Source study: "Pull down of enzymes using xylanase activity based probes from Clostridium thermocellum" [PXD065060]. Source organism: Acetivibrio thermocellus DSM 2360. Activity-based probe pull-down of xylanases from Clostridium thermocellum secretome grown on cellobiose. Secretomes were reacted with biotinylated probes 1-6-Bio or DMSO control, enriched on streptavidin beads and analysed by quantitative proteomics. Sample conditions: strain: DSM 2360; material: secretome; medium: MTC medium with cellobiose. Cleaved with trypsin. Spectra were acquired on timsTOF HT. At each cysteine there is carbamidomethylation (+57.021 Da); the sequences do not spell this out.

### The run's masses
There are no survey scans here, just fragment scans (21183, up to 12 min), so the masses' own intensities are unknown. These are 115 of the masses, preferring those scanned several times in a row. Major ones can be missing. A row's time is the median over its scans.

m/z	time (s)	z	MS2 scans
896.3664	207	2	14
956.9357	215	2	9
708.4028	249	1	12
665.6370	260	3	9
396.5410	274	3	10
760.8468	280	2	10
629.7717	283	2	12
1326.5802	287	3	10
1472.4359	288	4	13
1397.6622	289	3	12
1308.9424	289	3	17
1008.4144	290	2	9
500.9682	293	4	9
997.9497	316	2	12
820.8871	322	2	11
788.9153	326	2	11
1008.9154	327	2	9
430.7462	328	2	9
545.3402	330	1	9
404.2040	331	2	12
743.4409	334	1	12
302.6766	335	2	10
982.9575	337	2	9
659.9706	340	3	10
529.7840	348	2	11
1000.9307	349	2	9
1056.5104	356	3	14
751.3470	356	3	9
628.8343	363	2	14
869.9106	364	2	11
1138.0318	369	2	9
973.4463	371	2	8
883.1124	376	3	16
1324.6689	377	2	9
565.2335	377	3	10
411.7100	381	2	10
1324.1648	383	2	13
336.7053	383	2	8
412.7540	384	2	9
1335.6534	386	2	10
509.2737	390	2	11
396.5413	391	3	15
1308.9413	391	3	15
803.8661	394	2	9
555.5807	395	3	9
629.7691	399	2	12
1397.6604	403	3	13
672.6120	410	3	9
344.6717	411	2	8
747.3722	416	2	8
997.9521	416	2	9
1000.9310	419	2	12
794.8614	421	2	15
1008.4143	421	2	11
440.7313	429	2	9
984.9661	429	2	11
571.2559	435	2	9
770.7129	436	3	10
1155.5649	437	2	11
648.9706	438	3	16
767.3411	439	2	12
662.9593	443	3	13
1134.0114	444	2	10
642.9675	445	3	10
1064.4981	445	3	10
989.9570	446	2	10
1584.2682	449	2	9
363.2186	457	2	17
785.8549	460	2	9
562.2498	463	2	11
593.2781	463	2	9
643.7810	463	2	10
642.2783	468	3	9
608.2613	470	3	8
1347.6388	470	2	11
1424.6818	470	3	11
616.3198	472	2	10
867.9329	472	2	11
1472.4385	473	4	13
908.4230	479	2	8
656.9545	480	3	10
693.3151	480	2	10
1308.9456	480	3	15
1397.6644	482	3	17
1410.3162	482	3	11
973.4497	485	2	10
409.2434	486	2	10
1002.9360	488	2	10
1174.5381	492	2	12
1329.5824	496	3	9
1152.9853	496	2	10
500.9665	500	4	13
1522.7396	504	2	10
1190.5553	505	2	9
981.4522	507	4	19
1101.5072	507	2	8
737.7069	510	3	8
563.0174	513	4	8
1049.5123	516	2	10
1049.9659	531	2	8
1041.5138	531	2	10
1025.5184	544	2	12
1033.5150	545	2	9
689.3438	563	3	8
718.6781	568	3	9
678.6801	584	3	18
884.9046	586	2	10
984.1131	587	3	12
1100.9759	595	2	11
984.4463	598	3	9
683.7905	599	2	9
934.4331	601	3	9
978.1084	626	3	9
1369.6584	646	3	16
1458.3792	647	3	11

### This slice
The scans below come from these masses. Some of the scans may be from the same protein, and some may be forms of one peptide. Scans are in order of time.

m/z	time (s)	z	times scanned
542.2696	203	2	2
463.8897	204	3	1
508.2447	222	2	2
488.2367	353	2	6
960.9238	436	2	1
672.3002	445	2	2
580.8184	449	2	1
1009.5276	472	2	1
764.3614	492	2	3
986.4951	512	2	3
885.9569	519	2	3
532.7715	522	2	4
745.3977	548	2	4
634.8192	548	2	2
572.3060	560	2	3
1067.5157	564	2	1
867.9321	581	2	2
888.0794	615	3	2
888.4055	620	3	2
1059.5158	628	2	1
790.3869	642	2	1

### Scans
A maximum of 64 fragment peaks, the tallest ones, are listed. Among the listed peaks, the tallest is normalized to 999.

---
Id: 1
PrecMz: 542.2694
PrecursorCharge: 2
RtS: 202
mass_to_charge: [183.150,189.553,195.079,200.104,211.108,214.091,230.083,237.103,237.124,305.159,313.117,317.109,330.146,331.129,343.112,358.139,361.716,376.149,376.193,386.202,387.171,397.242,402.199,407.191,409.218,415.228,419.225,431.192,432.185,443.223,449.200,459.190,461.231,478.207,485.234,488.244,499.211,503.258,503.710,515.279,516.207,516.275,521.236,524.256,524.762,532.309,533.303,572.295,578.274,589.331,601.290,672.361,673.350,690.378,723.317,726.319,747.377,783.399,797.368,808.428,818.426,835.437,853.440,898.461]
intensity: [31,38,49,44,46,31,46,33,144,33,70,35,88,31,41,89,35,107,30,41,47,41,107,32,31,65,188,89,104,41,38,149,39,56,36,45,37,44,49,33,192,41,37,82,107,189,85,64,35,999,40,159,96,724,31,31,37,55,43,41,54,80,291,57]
Suggested sequence: ETYTGINGTK
Confidence: high
Labelled peaks: 376.149 -> b(3)-H2O, 386.202 -> internal TGIN, 402.199 -> y(4)-NH3, 419.225 -> y(4), 515.279 -> y(5)-NH3, 532.309 -> y(5), 589.331 -> y(6), 672.361 -> y(7)-H2O, 673.350 -> y(7)-NH3, 690.378 -> y(7), 835.437 -> y(8)-H2O, 853.440 -> y(8)

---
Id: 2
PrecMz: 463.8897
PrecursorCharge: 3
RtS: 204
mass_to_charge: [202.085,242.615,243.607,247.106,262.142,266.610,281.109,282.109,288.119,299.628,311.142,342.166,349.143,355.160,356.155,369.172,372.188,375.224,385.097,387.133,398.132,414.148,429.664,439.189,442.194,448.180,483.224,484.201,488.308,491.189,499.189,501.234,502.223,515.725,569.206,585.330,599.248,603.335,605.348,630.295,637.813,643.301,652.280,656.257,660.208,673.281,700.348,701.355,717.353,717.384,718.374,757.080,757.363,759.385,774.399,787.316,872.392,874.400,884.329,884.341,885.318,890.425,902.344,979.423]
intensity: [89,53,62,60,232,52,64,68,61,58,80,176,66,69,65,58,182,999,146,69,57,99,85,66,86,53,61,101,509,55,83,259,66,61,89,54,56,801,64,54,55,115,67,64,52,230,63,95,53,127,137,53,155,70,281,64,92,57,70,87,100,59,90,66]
Suggested sequence: NKEEN(+0.98)GNDLIDK
Confidence: fairly high
Alternatives: N(+0.98)KEENGNDLIDK, very low
The peaks do not settle the modification site.
Labelled peaks (best match): 262.142 -> y(2), 299.628 -> b(5)-H2O++, 355.160 -> b(3)-NH3, 372.188 -> b(3), 375.224 -> y(3), 483.224 -> b(4)-H2O, 484.201 -> b(4)-NH3, 488.308 -> y(4), 501.234 -> b(4), 585.330 -> y(5)-H2O, 603.335 -> y(5), 656.257 -> b(6)-NH3, 673.281 -> b(6), 700.348 -> y(6)-NH3, 717.384 -> y(6), 757.363 -> y(7)-NH3, 774.399 -> y(7), 787.316 -> b(7), 872.392 -> y(8)-NH3, 884.341 -> b(8)-H2O, 885.318 -> b(8)-NH3, 902.344 -> b(8)

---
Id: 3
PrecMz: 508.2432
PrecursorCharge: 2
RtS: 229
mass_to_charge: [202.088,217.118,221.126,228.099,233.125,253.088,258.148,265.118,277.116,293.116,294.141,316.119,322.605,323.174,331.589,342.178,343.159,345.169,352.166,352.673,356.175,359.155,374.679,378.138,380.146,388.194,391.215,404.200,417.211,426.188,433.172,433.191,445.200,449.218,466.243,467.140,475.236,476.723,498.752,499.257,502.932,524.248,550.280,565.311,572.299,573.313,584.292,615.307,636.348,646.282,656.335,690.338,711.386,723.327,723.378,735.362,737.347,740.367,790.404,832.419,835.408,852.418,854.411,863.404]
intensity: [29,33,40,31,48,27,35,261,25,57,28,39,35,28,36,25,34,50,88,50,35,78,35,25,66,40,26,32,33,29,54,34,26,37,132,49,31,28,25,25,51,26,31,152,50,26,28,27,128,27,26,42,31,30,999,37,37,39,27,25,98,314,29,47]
Suggested sequence: YESAVQYR
Confidence: high
Labelled peaks: 258.148 -> internal SAV, 265.118 -> a(2), 293.116 -> b(2), 380.146 -> b(3), 433.172 -> b(4)-H2O, 449.218 -> y(3)-NH3, 466.243 -> y(3), 565.311 -> y(4), 636.348 -> y(5), 723.378 -> y(6), 852.418 -> y(7)

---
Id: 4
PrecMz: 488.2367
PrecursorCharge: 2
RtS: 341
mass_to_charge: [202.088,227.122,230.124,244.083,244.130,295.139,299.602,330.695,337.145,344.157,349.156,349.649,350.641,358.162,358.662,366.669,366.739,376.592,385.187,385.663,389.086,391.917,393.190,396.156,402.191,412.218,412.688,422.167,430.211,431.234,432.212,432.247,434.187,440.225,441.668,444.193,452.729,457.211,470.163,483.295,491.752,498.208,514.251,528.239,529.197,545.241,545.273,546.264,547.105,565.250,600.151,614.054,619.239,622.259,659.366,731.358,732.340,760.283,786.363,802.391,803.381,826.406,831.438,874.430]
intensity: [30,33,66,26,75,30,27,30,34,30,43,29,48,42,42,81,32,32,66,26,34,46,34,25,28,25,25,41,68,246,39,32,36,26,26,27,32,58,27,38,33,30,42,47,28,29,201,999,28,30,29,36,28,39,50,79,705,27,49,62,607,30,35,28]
Suggested sequence: TAAWN(+0.98)GAQR
Confidence: fairly high
Labelled peaks: 244.130 -> b(3), 358.162 -> y(6)-NH3++, 366.669 -> y(6)++, 402.191 -> y(7)++, 430.211 -> b(4), 431.234 -> y(4), 545.241 -> b(5), 546.264 -> y(5), 732.340 -> y(6), 786.363 -> y(7)-NH3, 803.381 -> y(7), 874.430 -> y(8)

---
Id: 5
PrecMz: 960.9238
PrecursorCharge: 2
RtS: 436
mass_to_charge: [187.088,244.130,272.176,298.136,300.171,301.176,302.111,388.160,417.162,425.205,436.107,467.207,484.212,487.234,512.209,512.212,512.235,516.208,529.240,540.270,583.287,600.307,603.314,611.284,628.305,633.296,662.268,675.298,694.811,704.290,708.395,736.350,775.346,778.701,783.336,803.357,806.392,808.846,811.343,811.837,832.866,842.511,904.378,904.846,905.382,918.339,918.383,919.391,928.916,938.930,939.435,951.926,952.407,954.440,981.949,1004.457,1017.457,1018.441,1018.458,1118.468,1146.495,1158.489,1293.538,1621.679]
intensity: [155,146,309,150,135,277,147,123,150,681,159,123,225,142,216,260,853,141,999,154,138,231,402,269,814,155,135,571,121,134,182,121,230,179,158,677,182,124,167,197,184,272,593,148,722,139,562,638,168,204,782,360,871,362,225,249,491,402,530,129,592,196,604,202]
Suggested sequence: IWDNVM(+15.99)EVDGAYSYDK
Confidence: high
Labelled peaks: 244.130 -> y(2)-H2O, 272.176 -> a(2), 300.171 -> b(2), 302.111 -> internal WD, 425.205 -> y(3), 512.212 -> b(4)-NH3, 512.235 -> y(4), 529.240 -> b(4), 611.284 -> b(5)-NH3, 628.305 -> b(5), 675.298 -> y(5), 775.346 -> b(6), 803.357 -> y(7), 811.343 -> y(14)++, 811.837 -> y(14)++ M+1, 904.378 -> b(7), 918.383 -> y(8), 919.391 -> y(8) M+1, 928.916 -> precursor-CH4SO++, 951.926 -> precursor-H2O++, 952.407 -> precursor-NH3++, 1017.457 -> y(9), 1018.458 -> y(9) M+1, 1118.468 -> b(9), 1146.495 -> y(10), 1158.489 -> b(10)-NH3, 1293.538 -> y(11), 1621.679 -> y(14)

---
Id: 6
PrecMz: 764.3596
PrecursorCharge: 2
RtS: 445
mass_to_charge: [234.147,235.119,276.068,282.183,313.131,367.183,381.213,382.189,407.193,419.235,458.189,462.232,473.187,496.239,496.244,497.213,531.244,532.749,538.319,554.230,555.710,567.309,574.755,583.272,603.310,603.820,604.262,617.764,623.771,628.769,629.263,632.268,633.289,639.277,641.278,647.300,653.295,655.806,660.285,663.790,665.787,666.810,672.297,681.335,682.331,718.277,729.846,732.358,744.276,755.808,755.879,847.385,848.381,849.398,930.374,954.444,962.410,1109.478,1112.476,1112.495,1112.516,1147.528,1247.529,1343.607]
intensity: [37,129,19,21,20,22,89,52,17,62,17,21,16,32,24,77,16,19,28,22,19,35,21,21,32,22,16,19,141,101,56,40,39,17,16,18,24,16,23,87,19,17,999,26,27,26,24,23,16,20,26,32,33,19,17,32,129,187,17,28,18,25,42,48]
Suggested sequence: ALPHFDYTSDFSK
Confidence: high
Labelled peaks: 234.147 -> y(2), 235.119 -> internal PH, 282.183 -> b(3), 381.213 -> y(3), 382.189 -> internal PHF, 419.235 -> b(4), 496.239 -> y(4), 497.213 -> internal PHFD, 583.272 -> y(5), 623.771 -> y(10)++, 663.790 -> y(11)-NH3++, 672.297 -> y(11)++, 681.335 -> b(6), 847.385 -> y(7), 848.381 -> y(7) M+1, 962.410 -> y(8), 1109.478 -> y(9)

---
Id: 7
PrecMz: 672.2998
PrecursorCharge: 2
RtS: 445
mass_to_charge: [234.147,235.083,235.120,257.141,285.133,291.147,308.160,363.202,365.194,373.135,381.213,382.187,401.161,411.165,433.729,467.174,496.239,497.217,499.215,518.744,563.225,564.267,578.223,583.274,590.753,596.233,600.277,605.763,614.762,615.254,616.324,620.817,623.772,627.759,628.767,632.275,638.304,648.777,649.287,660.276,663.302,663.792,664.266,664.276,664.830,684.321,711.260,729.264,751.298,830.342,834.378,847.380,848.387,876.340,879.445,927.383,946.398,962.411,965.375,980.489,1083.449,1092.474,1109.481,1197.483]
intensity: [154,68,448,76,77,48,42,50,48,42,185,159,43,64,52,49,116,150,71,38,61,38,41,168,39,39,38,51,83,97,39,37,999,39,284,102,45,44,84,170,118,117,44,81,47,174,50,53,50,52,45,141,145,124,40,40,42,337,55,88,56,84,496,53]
Relative to scan 6, this peptide measures about 184.12 Da lighter. Recurring here: that scan's y(2), y(3), y(4), y(5), y(7), y(8), y(9) and y(10)++. Shifted by that mass: scan 6's b(4) to 235.120 (b(2) here), b(6) to 497.217 (b(4) here).
Suggested sequence: PHFDYTSDFSK
Confidence: high
Labelled peaks: 234.147 -> y(2), 235.120 -> b(2), 257.141 -> internal HF-CO, 285.133 -> internal HF, 363.202 -> y(3)-H2O, 381.213 -> y(3), 382.187 -> b(3), 467.174 -> internal DYTS, 496.239 -> y(4), 497.217 -> b(4), 563.225 -> internal HFDY, 583.274 -> y(5), 614.762 -> y(10)-H2O++, 615.254 -> y(10)-NH3++, 623.772 -> y(10)++, 660.276 -> b(5), 663.302 -> precursor-H2O++, 663.792 -> precursor-NH3++, 684.321 -> y(6), 830.342 -> b(7)-H2O, 847.380 -> y(7), 848.387 -> y(7) M+1, 962.411 -> y(8), 1109.481 -> y(9), 1197.483 -> b(10)

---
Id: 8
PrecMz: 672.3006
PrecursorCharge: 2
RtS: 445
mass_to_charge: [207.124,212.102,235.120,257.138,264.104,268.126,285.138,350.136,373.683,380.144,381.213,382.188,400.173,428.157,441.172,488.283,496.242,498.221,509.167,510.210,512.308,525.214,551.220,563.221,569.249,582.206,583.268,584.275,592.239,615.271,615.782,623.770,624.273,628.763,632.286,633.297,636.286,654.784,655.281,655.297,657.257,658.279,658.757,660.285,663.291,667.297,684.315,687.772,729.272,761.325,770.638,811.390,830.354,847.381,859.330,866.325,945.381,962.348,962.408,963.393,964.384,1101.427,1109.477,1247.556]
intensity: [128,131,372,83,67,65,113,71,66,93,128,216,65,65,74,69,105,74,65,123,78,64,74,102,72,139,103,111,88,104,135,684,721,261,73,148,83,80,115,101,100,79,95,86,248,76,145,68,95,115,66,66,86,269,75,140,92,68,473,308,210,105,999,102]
Same precursor as scan 7 and at about the same time. Shared peaks include that scan's y(3), y(4), y(5), y(6), y(7), y(8), y(9) and y(10)++.
Suggested sequence: PHFDYTSDFSK
Confidence: high
Labelled peaks: 207.124 -> a(2), 235.120 -> b(2), 350.136 -> internal SDF, 380.144 -> internal DYT, 381.213 -> y(3), 382.188 -> b(3), 496.242 -> y(4), 563.221 -> internal HFDY, 583.268 -> y(5), 615.271 -> y(10)-NH3++, 623.770 -> y(10)++, 624.273 -> y(10)++ M+1, 632.286 -> a(5), 660.285 -> b(5), 663.291 -> precursor-H2O++, 667.297 -> y(6)-NH3, 684.315 -> y(6), 761.325 -> b(6), 830.354 -> b(7)-H2O, 847.381 -> y(7), 945.381 -> b(8)-H2O, 962.408 -> y(8), 963.393 -> b(8), 1109.477 -> y(9)

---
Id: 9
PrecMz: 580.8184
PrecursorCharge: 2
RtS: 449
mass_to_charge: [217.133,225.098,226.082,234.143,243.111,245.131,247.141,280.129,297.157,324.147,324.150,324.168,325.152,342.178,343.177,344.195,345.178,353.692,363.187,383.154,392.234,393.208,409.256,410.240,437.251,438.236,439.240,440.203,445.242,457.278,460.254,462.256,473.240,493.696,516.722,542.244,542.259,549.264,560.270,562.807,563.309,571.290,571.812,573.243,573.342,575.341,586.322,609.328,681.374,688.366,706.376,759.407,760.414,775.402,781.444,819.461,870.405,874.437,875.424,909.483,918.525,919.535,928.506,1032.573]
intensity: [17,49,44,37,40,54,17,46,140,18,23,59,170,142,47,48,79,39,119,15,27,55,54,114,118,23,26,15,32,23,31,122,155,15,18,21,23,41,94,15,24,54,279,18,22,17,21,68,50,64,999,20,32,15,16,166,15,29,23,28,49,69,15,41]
Suggested sequence: QNVIPFVESK
Confidence: high
Labelled peaks: 217.133 -> internal PF-CO, 225.098 -> b(2)-H2O, 226.082 -> b(2)-NH3, 234.143 -> y(2), 243.111 -> b(2), 245.131 -> internal PF, 324.168 -> b(3)-H2O, 325.152 -> b(3)-NH3, 342.178 -> b(3), 344.195 -> internal PFV, 345.178 -> y(3)-H2O, 353.692 -> y(6)++, 363.187 -> y(3), 410.240 -> y(7)++, 437.251 -> b(4)-H2O, 438.236 -> b(4)-NH3, 457.278 -> internal VIPF, 462.256 -> y(4), 473.240 -> internal PFVE, 560.270 -> internal PFVES, 571.812 -> precursor-H2O++, 609.328 -> y(5), 681.374 -> b(6)-H2O, 688.366 -> y(6)-H2O, 706.376 -> y(6), 819.461 -> y(7), 909.483 -> b(8)-H2O, 918.525 -> y(8), 1032.573 -> y(9)

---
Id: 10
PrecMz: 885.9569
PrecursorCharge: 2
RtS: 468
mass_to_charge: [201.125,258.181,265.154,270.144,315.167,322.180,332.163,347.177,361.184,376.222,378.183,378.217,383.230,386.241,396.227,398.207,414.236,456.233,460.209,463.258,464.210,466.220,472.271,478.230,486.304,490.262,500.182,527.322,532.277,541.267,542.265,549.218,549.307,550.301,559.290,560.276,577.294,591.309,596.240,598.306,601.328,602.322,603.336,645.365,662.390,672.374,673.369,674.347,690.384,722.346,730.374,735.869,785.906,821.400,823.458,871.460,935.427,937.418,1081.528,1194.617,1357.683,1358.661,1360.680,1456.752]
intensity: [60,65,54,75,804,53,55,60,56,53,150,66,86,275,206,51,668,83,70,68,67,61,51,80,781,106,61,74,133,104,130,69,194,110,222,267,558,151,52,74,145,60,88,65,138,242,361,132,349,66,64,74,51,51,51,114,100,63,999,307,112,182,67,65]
Suggested sequence: SLNVYLPYGYDPNKK
Confidence: high
Labelled peaks: 201.125 -> b(2), 258.181 -> y(2)-NH3, 315.167 -> b(3), 376.222 -> internal VYL, 386.241 -> a(4), 396.227 -> b(4)-H2O, 414.236 -> b(4), 486.304 -> y(4), 541.267 -> y(9)++, 549.307 -> a(5), 559.290 -> b(5)-H2O, 560.276 -> b(5)-NH3, 577.294 -> b(5), 596.240 -> internal PYGYD, 601.328 -> y(5), 662.390 -> a(6), 672.374 -> b(6)-H2O, 673.369 -> b(6)-NH3, 690.384 -> b(6), 785.906 -> y(13)++, 821.400 -> y(7), 1081.528 -> y(9), 1194.617 -> y(10), 1357.683 -> y(11), 1456.752 -> y(12)

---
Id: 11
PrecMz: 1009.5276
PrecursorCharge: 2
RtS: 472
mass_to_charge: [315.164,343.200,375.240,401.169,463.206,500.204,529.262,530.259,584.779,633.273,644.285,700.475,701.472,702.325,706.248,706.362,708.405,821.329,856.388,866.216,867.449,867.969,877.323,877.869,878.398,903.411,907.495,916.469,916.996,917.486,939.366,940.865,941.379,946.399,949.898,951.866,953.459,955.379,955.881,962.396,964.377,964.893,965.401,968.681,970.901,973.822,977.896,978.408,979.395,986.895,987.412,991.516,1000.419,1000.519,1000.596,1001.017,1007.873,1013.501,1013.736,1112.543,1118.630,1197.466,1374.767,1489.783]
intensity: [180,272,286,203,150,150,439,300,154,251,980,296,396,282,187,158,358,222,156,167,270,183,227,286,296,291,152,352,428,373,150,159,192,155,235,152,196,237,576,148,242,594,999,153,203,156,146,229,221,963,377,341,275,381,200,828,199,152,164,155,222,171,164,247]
Suggested sequence: none found

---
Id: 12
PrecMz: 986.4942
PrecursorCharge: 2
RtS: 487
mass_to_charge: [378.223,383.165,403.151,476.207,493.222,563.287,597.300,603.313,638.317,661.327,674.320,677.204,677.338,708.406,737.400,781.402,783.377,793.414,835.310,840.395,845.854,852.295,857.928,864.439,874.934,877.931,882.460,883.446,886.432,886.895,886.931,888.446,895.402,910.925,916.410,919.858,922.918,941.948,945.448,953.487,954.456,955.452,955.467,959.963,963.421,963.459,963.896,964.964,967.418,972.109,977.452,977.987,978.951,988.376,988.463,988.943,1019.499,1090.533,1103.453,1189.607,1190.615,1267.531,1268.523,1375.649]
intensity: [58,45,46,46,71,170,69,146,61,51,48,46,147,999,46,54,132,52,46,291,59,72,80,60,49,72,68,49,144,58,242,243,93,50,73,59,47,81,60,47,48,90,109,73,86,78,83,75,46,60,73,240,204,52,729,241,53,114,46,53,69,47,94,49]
Suggested sequence: TVGPNQWVHLYNPQYR
Confidence: high
Labelled peaks: 563.287 -> y(4), 597.300 -> b(6), 677.338 -> y(5), 783.377 -> b(7), 840.395 -> y(6), 857.928 -> y(13)++, 864.439 -> b(8)-H2O, 877.931 -> y(14)-NH3++, 882.460 -> b(8), 886.432 -> y(14)++, 886.931 -> y(14)++ M+1, 953.487 -> y(7), 977.987 -> precursor-NH3++, 1019.499 -> b(9), 1090.533 -> y(8), 1189.607 -> y(9), 1190.615 -> y(9) M+1

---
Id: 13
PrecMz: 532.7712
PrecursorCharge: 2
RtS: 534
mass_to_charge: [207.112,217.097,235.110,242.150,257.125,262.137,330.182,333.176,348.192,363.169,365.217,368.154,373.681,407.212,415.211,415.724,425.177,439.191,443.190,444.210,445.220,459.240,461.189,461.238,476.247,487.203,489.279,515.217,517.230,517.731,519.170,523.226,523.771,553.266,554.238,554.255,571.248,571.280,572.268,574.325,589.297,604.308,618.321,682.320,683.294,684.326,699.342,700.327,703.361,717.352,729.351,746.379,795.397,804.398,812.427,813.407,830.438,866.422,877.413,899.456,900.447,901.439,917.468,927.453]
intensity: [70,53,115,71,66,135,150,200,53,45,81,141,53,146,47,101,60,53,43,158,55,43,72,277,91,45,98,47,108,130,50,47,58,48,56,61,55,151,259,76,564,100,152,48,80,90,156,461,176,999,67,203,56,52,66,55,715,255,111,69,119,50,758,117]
Suggested sequence: FSLQQQADK
Confidence: high
Labelled peaks: 207.112 -> a(2), 217.097 -> b(2)-H2O, 235.110 -> b(2), 242.150 -> internal LQ, 257.125 -> internal QQ, 262.137 -> y(2), 330.182 -> b(3)-H2O, 333.176 -> y(3), 348.192 -> b(3), 407.212 -> y(7)-NH3++, 415.724 -> y(7)++, 443.190 -> internal QQAD, 444.210 -> y(4)-NH3, 459.240 -> y(8)++, 461.238 -> y(4), 476.247 -> b(4), 523.771 -> precursor-H2O++, 571.280 -> y(5)-H2O, 572.268 -> y(5)-NH3, 589.297 -> y(5), 604.308 -> b(5), 699.342 -> y(6)-H2O, 700.327 -> y(6)-NH3, 717.352 -> y(6), 812.427 -> y(7)-H2O, 813.407 -> y(7)-NH3, 830.438 -> y(7), 899.456 -> y(8)-H2O, 900.447 -> y(8)-NH3, 917.468 -> y(8)

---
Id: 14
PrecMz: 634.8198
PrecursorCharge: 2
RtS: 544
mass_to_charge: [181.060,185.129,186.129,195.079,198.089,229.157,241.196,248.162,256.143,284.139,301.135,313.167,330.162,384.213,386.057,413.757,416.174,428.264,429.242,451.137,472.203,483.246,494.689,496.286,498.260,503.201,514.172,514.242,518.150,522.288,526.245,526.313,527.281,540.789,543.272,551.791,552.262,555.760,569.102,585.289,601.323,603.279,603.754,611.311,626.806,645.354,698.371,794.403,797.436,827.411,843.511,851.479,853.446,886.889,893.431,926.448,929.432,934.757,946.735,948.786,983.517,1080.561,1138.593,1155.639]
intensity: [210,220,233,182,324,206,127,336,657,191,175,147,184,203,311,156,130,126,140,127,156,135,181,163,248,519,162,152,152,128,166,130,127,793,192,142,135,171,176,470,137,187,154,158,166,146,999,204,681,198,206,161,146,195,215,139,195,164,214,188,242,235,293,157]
Suggested sequence: MGPWVISSYTK
Confidence: high
Labelled peaks: 248.162 -> y(2), 284.139 -> y(5)-H2O++, 472.203 -> b(4), 498.260 -> y(4), 540.789 -> y(9)++, 585.289 -> y(5), 698.371 -> y(6), 797.436 -> y(7), 983.517 -> y(8), 1080.561 -> y(9)

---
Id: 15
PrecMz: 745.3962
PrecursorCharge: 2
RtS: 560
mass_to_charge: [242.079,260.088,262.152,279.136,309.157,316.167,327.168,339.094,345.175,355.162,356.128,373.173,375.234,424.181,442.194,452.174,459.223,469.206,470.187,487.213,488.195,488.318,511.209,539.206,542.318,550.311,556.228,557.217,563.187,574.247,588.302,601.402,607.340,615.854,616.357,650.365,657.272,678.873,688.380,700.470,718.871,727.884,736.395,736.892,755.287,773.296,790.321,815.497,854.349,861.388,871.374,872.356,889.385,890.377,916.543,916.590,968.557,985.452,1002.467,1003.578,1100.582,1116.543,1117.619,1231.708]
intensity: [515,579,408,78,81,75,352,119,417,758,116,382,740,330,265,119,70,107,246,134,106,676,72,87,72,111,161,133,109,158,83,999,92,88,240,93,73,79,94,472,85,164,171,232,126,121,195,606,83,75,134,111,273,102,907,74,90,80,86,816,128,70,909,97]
Suggested sequence: N(+0.98)GSINSTDVLLLSR
Confidence: high
Labelled peaks: 242.079 -> b(3)-H2O, 260.088 -> b(3), 262.152 -> y(2), 345.175 -> a(4), 355.162 -> b(4)-H2O, 373.173 -> b(4), 375.234 -> y(3), 469.206 -> b(5)-H2O, 470.187 -> b(5)-NH3, 487.213 -> b(5), 488.318 -> y(4), 550.311 -> y(10)-H2O++, 557.217 -> b(6)-NH3, 574.247 -> b(6), 601.402 -> y(5), 607.340 -> y(11)-NH3++, 615.854 -> y(11)++, 650.365 -> y(12)-H2O++, 678.873 -> y(13)-H2O++, 700.470 -> y(6), 736.395 -> precursor-H2O++, 736.892 -> precursor-H2O++ M+1, 773.296 -> b(8)-NH3, 790.321 -> b(8), 815.497 -> y(7), 861.388 -> a(9), 871.374 -> b(9)-H2O, 872.356 -> b(9)-NH3, 889.385 -> b(9), 916.543 -> y(8), 985.452 -> b(10)-NH3, 1002.467 -> b(10), 1003.578 -> y(9), 1117.619 -> y(10)

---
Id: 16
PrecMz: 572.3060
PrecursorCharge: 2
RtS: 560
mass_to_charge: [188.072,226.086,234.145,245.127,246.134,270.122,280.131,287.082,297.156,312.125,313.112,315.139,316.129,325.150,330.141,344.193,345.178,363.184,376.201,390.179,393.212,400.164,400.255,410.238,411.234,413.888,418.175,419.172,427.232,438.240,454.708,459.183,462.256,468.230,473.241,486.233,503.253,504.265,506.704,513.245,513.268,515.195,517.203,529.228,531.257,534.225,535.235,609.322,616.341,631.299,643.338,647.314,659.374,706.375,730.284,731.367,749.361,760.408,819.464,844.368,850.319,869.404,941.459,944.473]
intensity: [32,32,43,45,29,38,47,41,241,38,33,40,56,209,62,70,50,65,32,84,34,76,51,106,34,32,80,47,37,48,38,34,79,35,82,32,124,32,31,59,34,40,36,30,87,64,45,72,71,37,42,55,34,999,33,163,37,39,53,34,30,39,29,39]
Compared with scan 9, the neutral mass is about 17.02 Da lighter. The peaks in common include scan 9's y(2), y(3), y(4), y(5), y(6), y(7) and y(7)++. Moved by the same mass: scan 9's b(2) to 226.086, b(3) to 325.150.
Suggested sequence: (-17.03)-QNVIPFVESK
Confidence: high
Labelled peaks: 226.086 -> b(2), 234.145 -> y(2), 245.127 -> internal PF, 297.156 -> a(3), 325.150 -> b(3), 345.178 -> y(3)-H2O, 363.184 -> y(3), 410.238 -> y(7)++, 438.240 -> b(4), 462.256 -> y(4), 473.241 -> internal PFVE, 609.322 -> y(5), 706.375 -> y(6), 819.464 -> y(7)

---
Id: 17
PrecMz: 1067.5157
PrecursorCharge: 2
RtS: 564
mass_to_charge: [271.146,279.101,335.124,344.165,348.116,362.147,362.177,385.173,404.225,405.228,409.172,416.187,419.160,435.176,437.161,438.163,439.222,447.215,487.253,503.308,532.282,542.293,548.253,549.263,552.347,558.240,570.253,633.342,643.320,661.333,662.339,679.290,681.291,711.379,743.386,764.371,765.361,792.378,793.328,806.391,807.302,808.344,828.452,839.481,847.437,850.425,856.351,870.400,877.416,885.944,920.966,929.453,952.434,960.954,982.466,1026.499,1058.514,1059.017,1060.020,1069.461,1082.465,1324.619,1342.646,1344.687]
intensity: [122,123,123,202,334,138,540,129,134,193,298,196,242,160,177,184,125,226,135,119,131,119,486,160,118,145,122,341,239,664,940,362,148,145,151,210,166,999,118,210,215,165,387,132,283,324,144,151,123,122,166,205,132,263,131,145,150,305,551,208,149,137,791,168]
Suggested sequence: LTM(+15.99)WIMPNSDTPDQDLLK
Confidence: fairly high
Labelled peaks: 344.165 -> b(3)-H2O, 362.177 -> b(3), 548.253 -> b(4), 633.342 -> a(5), 643.320 -> b(5)-H2O, 661.333 -> b(5), 792.378 -> b(6), 828.452 -> y(7), 1026.499 -> y(9)-H2O, 1058.514 -> precursor-H2O++, 1059.017 -> precursor-NH3++, 1324.619 -> y(12)-H2O, 1342.646 -> y(12)

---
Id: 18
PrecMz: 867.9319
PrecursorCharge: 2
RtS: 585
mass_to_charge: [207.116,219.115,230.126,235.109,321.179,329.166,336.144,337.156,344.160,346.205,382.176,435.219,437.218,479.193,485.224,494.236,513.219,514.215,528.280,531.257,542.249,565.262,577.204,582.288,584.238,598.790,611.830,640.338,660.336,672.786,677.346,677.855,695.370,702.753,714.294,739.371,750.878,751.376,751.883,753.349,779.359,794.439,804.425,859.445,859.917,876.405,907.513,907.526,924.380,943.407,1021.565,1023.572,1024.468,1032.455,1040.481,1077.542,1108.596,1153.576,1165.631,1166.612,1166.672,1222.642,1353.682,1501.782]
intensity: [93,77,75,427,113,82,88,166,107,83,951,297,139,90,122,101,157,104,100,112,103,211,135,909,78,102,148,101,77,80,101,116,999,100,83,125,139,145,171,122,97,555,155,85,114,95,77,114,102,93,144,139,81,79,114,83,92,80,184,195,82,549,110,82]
Suggested sequence: YAFMGGSNLVIFNSSK
Confidence: high
Labelled peaks: 207.116 -> a(2), 219.115 -> internal AF, 235.109 -> b(2), 321.179 -> y(3), 382.176 -> b(3), 435.219 -> y(4), 485.224 -> a(4), 513.219 -> b(4), 565.262 -> y(5)-NH3, 582.288 -> y(5), 611.830 -> y(12)++, 677.346 -> y(13)++, 695.370 -> y(6), 714.294 -> b(7), 750.878 -> y(14)++, 751.376 -> y(14)++ M+1, 751.883 -> y(14)++ M+2, 794.439 -> y(7), 907.526 -> y(8), 924.380 -> b(9)-NH3, 1021.565 -> y(9), 1040.481 -> b(10), 1108.596 -> y(10), 1153.576 -> b(11), 1165.631 -> y(11), 1222.642 -> y(12), 1353.682 -> y(13)

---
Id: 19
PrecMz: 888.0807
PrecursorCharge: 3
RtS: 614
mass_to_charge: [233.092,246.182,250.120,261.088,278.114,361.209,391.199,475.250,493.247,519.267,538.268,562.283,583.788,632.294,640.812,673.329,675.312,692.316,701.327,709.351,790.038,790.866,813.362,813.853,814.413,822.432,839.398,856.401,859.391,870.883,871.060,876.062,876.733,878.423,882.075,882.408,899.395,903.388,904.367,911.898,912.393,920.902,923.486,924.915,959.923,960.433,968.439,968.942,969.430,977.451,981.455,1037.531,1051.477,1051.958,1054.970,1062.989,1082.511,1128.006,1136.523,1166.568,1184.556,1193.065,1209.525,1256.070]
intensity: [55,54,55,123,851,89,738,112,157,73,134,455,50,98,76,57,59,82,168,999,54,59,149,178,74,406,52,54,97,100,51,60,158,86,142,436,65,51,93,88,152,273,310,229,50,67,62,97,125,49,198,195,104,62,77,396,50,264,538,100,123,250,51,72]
Suggested sequence: YNIFYLMHGGGENENTIFSNDVK
Confidence: high
Labelled peaks: 246.182 -> y(2), 250.120 -> a(2), 261.088 -> b(2)-NH3, 278.114 -> b(2), 361.209 -> y(3), 391.199 -> b(3), 475.250 -> y(4), 519.267 -> y(9)++, 538.268 -> b(4), 562.283 -> y(5), 583.788 -> y(10)++, 632.294 -> y(11)-NH3++, 640.812 -> y(11)++, 692.316 -> y(6)-NH3, 701.327 -> b(5), 709.351 -> y(6), 790.866 -> y(15)++, 813.362 -> b(14)++, 814.413 -> b(6), 822.432 -> y(7), 859.391 -> y(16)++, 882.075 -> precursor-H2O+++, 882.408 -> precursor-NH3+++, 911.898 -> b(16)-H2O++, 912.393 -> b(16)-NH3++, 920.902 -> b(16)++, 923.486 -> y(8), 924.915 -> y(17)++, 968.439 -> b(17)-H2O++, 968.942 -> b(17)-NH3++, 977.451 -> b(17)++, 981.455 -> y(18)++, 1037.531 -> y(9), 1062.989 -> y(19)++, 1082.511 -> b(8), 1128.006 -> y(20)-NH3++, 1136.523 -> y(20)++, 1166.568 -> y(10), 1184.556 -> y(21)-NH3++, 1193.065 -> y(21)++

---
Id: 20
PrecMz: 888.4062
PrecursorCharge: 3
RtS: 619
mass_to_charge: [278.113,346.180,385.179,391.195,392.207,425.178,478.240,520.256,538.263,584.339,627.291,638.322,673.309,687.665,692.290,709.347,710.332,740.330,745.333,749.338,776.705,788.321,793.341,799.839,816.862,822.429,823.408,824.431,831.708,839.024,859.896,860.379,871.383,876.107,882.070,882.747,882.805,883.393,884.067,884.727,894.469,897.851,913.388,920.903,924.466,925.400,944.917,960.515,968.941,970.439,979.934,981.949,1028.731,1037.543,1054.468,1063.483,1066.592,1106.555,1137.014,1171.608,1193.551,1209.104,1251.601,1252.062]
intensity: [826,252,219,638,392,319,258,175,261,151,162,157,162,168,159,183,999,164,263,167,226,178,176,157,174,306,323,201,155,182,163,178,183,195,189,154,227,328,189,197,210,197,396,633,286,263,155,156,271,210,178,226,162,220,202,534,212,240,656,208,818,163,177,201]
Compared with scan 19, the neutral mass is about 0.98 Da heavier. Shared peaks include that scan's b(2), b(3), b(4) and b(16)++. Moved by the same mass, divided by the ion's charge: scan 19's y(6) to 710.332, y(7) to 823.408, y(8) to 924.466, y(16)++ to 859.896, y(17)++ to 925.400.
Suggested sequence: YNIFYLMHGGGENENTIFSN(+0.98)DVK
Confidence: medium
Labelled peaks: 278.113 -> b(2), 391.195 -> b(3), 520.256 -> b(4)-H2O, 538.263 -> b(4), 627.291 -> b(11)++, 710.332 -> y(6), 740.330 -> b(13)-NH3++, 823.408 -> y(7), 859.896 -> y(16)++, 882.747 -> precursor-NH3+++, 920.903 -> b(16)++, 924.466 -> y(8), 925.400 -> y(17)++, 968.941 -> b(17)-NH3++, 981.949 -> y(18)++, 1054.468 -> y(19)-H2O++, 1063.483 -> y(19)++, 1137.014 -> y(20)++, 1193.551 -> y(21)++

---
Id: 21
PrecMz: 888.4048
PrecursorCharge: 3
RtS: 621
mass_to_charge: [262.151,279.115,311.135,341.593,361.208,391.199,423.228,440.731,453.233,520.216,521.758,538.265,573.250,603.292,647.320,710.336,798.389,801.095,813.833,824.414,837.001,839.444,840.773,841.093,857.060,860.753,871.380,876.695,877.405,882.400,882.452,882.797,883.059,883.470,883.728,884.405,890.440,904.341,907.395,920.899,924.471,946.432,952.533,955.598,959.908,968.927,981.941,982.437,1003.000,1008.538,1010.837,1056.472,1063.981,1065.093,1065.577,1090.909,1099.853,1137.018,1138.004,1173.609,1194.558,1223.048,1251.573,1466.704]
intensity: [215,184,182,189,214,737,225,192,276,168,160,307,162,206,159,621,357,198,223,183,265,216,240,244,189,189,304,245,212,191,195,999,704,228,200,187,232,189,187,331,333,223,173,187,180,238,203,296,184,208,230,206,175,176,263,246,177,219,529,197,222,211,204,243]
Compared with scan 19, the neutral mass is about 0.97 Da heavier. Recurring here: that scan's b(3), b(4), b(16)++ and y(3). Shifted by that mass, divided by the ion's charge: scan 19's y(6) to 710.336, y(8) to 924.471, y(18)++ to 981.941, y(20)++ to 1137.018.
Suggested sequence: YNIFYLMHGGGENENTIFSN(+0.98)DVK
Confidence: medium
Labelled peaks: 361.208 -> y(3), 391.199 -> b(3), 538.265 -> b(4), 710.336 -> y(6), 882.400 -> precursor-H2O+++, 920.899 -> b(16)++, 924.471 -> y(8), 968.927 -> b(17)-NH3++, 981.941 -> y(18)++, 982.437 -> y(18)++ M+1, 1137.018 -> y(20)++

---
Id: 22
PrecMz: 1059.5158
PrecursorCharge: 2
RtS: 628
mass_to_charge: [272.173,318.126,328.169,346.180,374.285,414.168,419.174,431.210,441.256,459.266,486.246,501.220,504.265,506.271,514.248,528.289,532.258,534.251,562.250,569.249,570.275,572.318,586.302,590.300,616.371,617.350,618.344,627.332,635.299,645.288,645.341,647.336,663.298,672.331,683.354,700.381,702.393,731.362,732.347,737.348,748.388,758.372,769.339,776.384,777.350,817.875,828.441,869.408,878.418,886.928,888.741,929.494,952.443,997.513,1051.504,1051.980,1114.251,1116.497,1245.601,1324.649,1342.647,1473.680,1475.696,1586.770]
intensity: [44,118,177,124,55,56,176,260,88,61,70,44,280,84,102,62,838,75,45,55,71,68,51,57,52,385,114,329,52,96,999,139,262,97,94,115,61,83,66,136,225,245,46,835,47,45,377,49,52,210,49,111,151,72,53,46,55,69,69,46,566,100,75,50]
Against scan 17, this peptide measures about 16.00 Da lighter. Recurring here: scan 17's y(7) and y(12). Shifted by that mass: that scan's b(3) to 346.180, b(4) to 532.258, b(5) to 645.341, b(6) to 776.384.
Suggested sequence: LTMWIMPNSDTPDQDLLK
Confidence: high
Labelled peaks: 318.126 -> internal MW, 328.169 -> b(3)-H2O, 346.180 -> b(3), 419.174 -> internal TMW, 431.210 -> internal MWI, 504.265 -> a(4), 514.248 -> b(4)-H2O, 532.258 -> b(4), 562.250 -> internal MWIM, 616.371 -> y(5), 617.350 -> a(5), 627.332 -> b(5)-H2O, 645.341 -> b(5), 737.348 -> y(13)++, 748.388 -> a(6), 758.372 -> b(6)-H2O, 776.384 -> b(6), 828.441 -> y(7), 878.418 -> y(15)-NH3++, 886.928 -> y(15)++, 929.494 -> y(8), 952.443 -> y(16)++, 1245.601 -> y(11), 1324.649 -> y(12)-H2O, 1342.647 -> y(12), 1473.680 -> y(13), 1586.770 -> y(14)

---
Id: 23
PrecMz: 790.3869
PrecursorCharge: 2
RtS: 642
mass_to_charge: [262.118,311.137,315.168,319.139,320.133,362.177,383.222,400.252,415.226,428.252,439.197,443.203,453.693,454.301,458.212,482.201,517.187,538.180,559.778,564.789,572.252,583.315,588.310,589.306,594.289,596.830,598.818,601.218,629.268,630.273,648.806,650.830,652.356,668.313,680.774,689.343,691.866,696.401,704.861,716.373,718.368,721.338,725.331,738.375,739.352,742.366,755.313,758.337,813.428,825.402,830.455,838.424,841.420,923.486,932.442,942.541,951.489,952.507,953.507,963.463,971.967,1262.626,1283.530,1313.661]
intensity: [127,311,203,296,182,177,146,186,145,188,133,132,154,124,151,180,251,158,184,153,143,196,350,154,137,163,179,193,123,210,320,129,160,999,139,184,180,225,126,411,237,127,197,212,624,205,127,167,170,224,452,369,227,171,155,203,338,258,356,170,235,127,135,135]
Suggested sequence: GNFYFLVAPGATHW
Confidence: high
Labelled peaks: 319.139 -> b(3), 443.203 -> y(3), 482.201 -> b(4), 572.252 -> internal NFYF, 629.268 -> b(5), 668.313 -> y(6), 704.861 -> y(12)++, 721.338 -> y(7)-H2O, 725.331 -> b(6)-NH3, 739.352 -> y(7), 742.366 -> b(6), 813.428 -> a(7), 838.424 -> y(8), 841.420 -> b(7), 951.489 -> y(9)

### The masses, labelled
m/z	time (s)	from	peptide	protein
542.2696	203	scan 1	ETYTGINGTK	Beta-xylanase (A3DDW7)
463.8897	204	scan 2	NKEEN(+0.98)GNDLIDK (site uncertain)	Extracellular solute-binding protein family 1 (A3DE73)
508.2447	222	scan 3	YESAVQYR	Beta-xylanase (A3DDW7)
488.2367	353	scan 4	TAAWN(+0.98)GAQR	Beta-xylanase (A3DDW7)
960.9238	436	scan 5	IWDNVM(+15.99)EVDGAYSYDK	Extracellular solute-binding protein family 1 (A3DE73)
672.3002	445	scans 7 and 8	PHFDYTSDFSK	Beta-xylanase (A3DDW7)
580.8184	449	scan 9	QNVIPFVESK	Beta-xylanase (A3DDW7)
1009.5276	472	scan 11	unlabelled	-
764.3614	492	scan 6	ALPHFDYTSDFSK	Beta-xylanase (A3DDW7)
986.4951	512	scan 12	TVGPNQWVHLYNPQYR	Beta-xylanase (A3DDW7)
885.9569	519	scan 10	SLNVYLPYGYDPNKK	Beta-xylanase (A3DDW7)
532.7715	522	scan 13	FSLQQQADK	Beta-xylanase (A3DDW7)
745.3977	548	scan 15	N(+0.98)GSINSTDVLLLSR	Beta-xylanase (A3DDW7)
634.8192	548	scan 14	MGPWVISSYTK	Extracellular solute-binding protein family 1 (A3DE73)
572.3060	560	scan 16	(-17.03)-QNVIPFVESK	Beta-xylanase (A3DDW7)
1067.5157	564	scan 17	LTM(+15.99)WIMPNSDTPDQDLLK	Extracellular solute-binding protein family 1 (A3DE73)
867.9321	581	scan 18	YAFMGGSNLVIFNSSK	Extracellular solute-binding protein family 1 (A3DE73)
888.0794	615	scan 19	YNIFYLMHGGGENENTIFSNDVK	Beta-xylanase (A3DDW7)
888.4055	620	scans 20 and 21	YNIFYLMHGGGENENTIFSN(+0.98)DVK (uncertain)	Beta-xylanase (A3DDW7), if the peptide is right
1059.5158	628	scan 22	LTMWIMPNSDTPDQDLLK	Extracellular solute-binding protein family 1 (A3DE73)
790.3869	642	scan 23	GNFYFLVAPGATHW	Beta-xylanase (A3DDW7)

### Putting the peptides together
- Scans 1, 3, 4, 6, 7, 8, 9, 10, 12, 13, 15, 16, 19 and 23: 12 peptides of Beta-xylanase (Cthe_0912, A3DDW7). These scans cover residues 470-478, 608-616, 668-683, 772-785, 806-813, 832-879, 919-928 and 1033-1059 of its 1077 residues. Scans 20 and 21 may belong here too.
- Scans 2, 5, 14, 17, 18 and 22: 5 peptides of Extracellular solute-binding protein family 1 (Cthe_1020, A3DE73). These scans cover residues 52-69, 293-315, 329-344 and 423-438 of its 459 residues.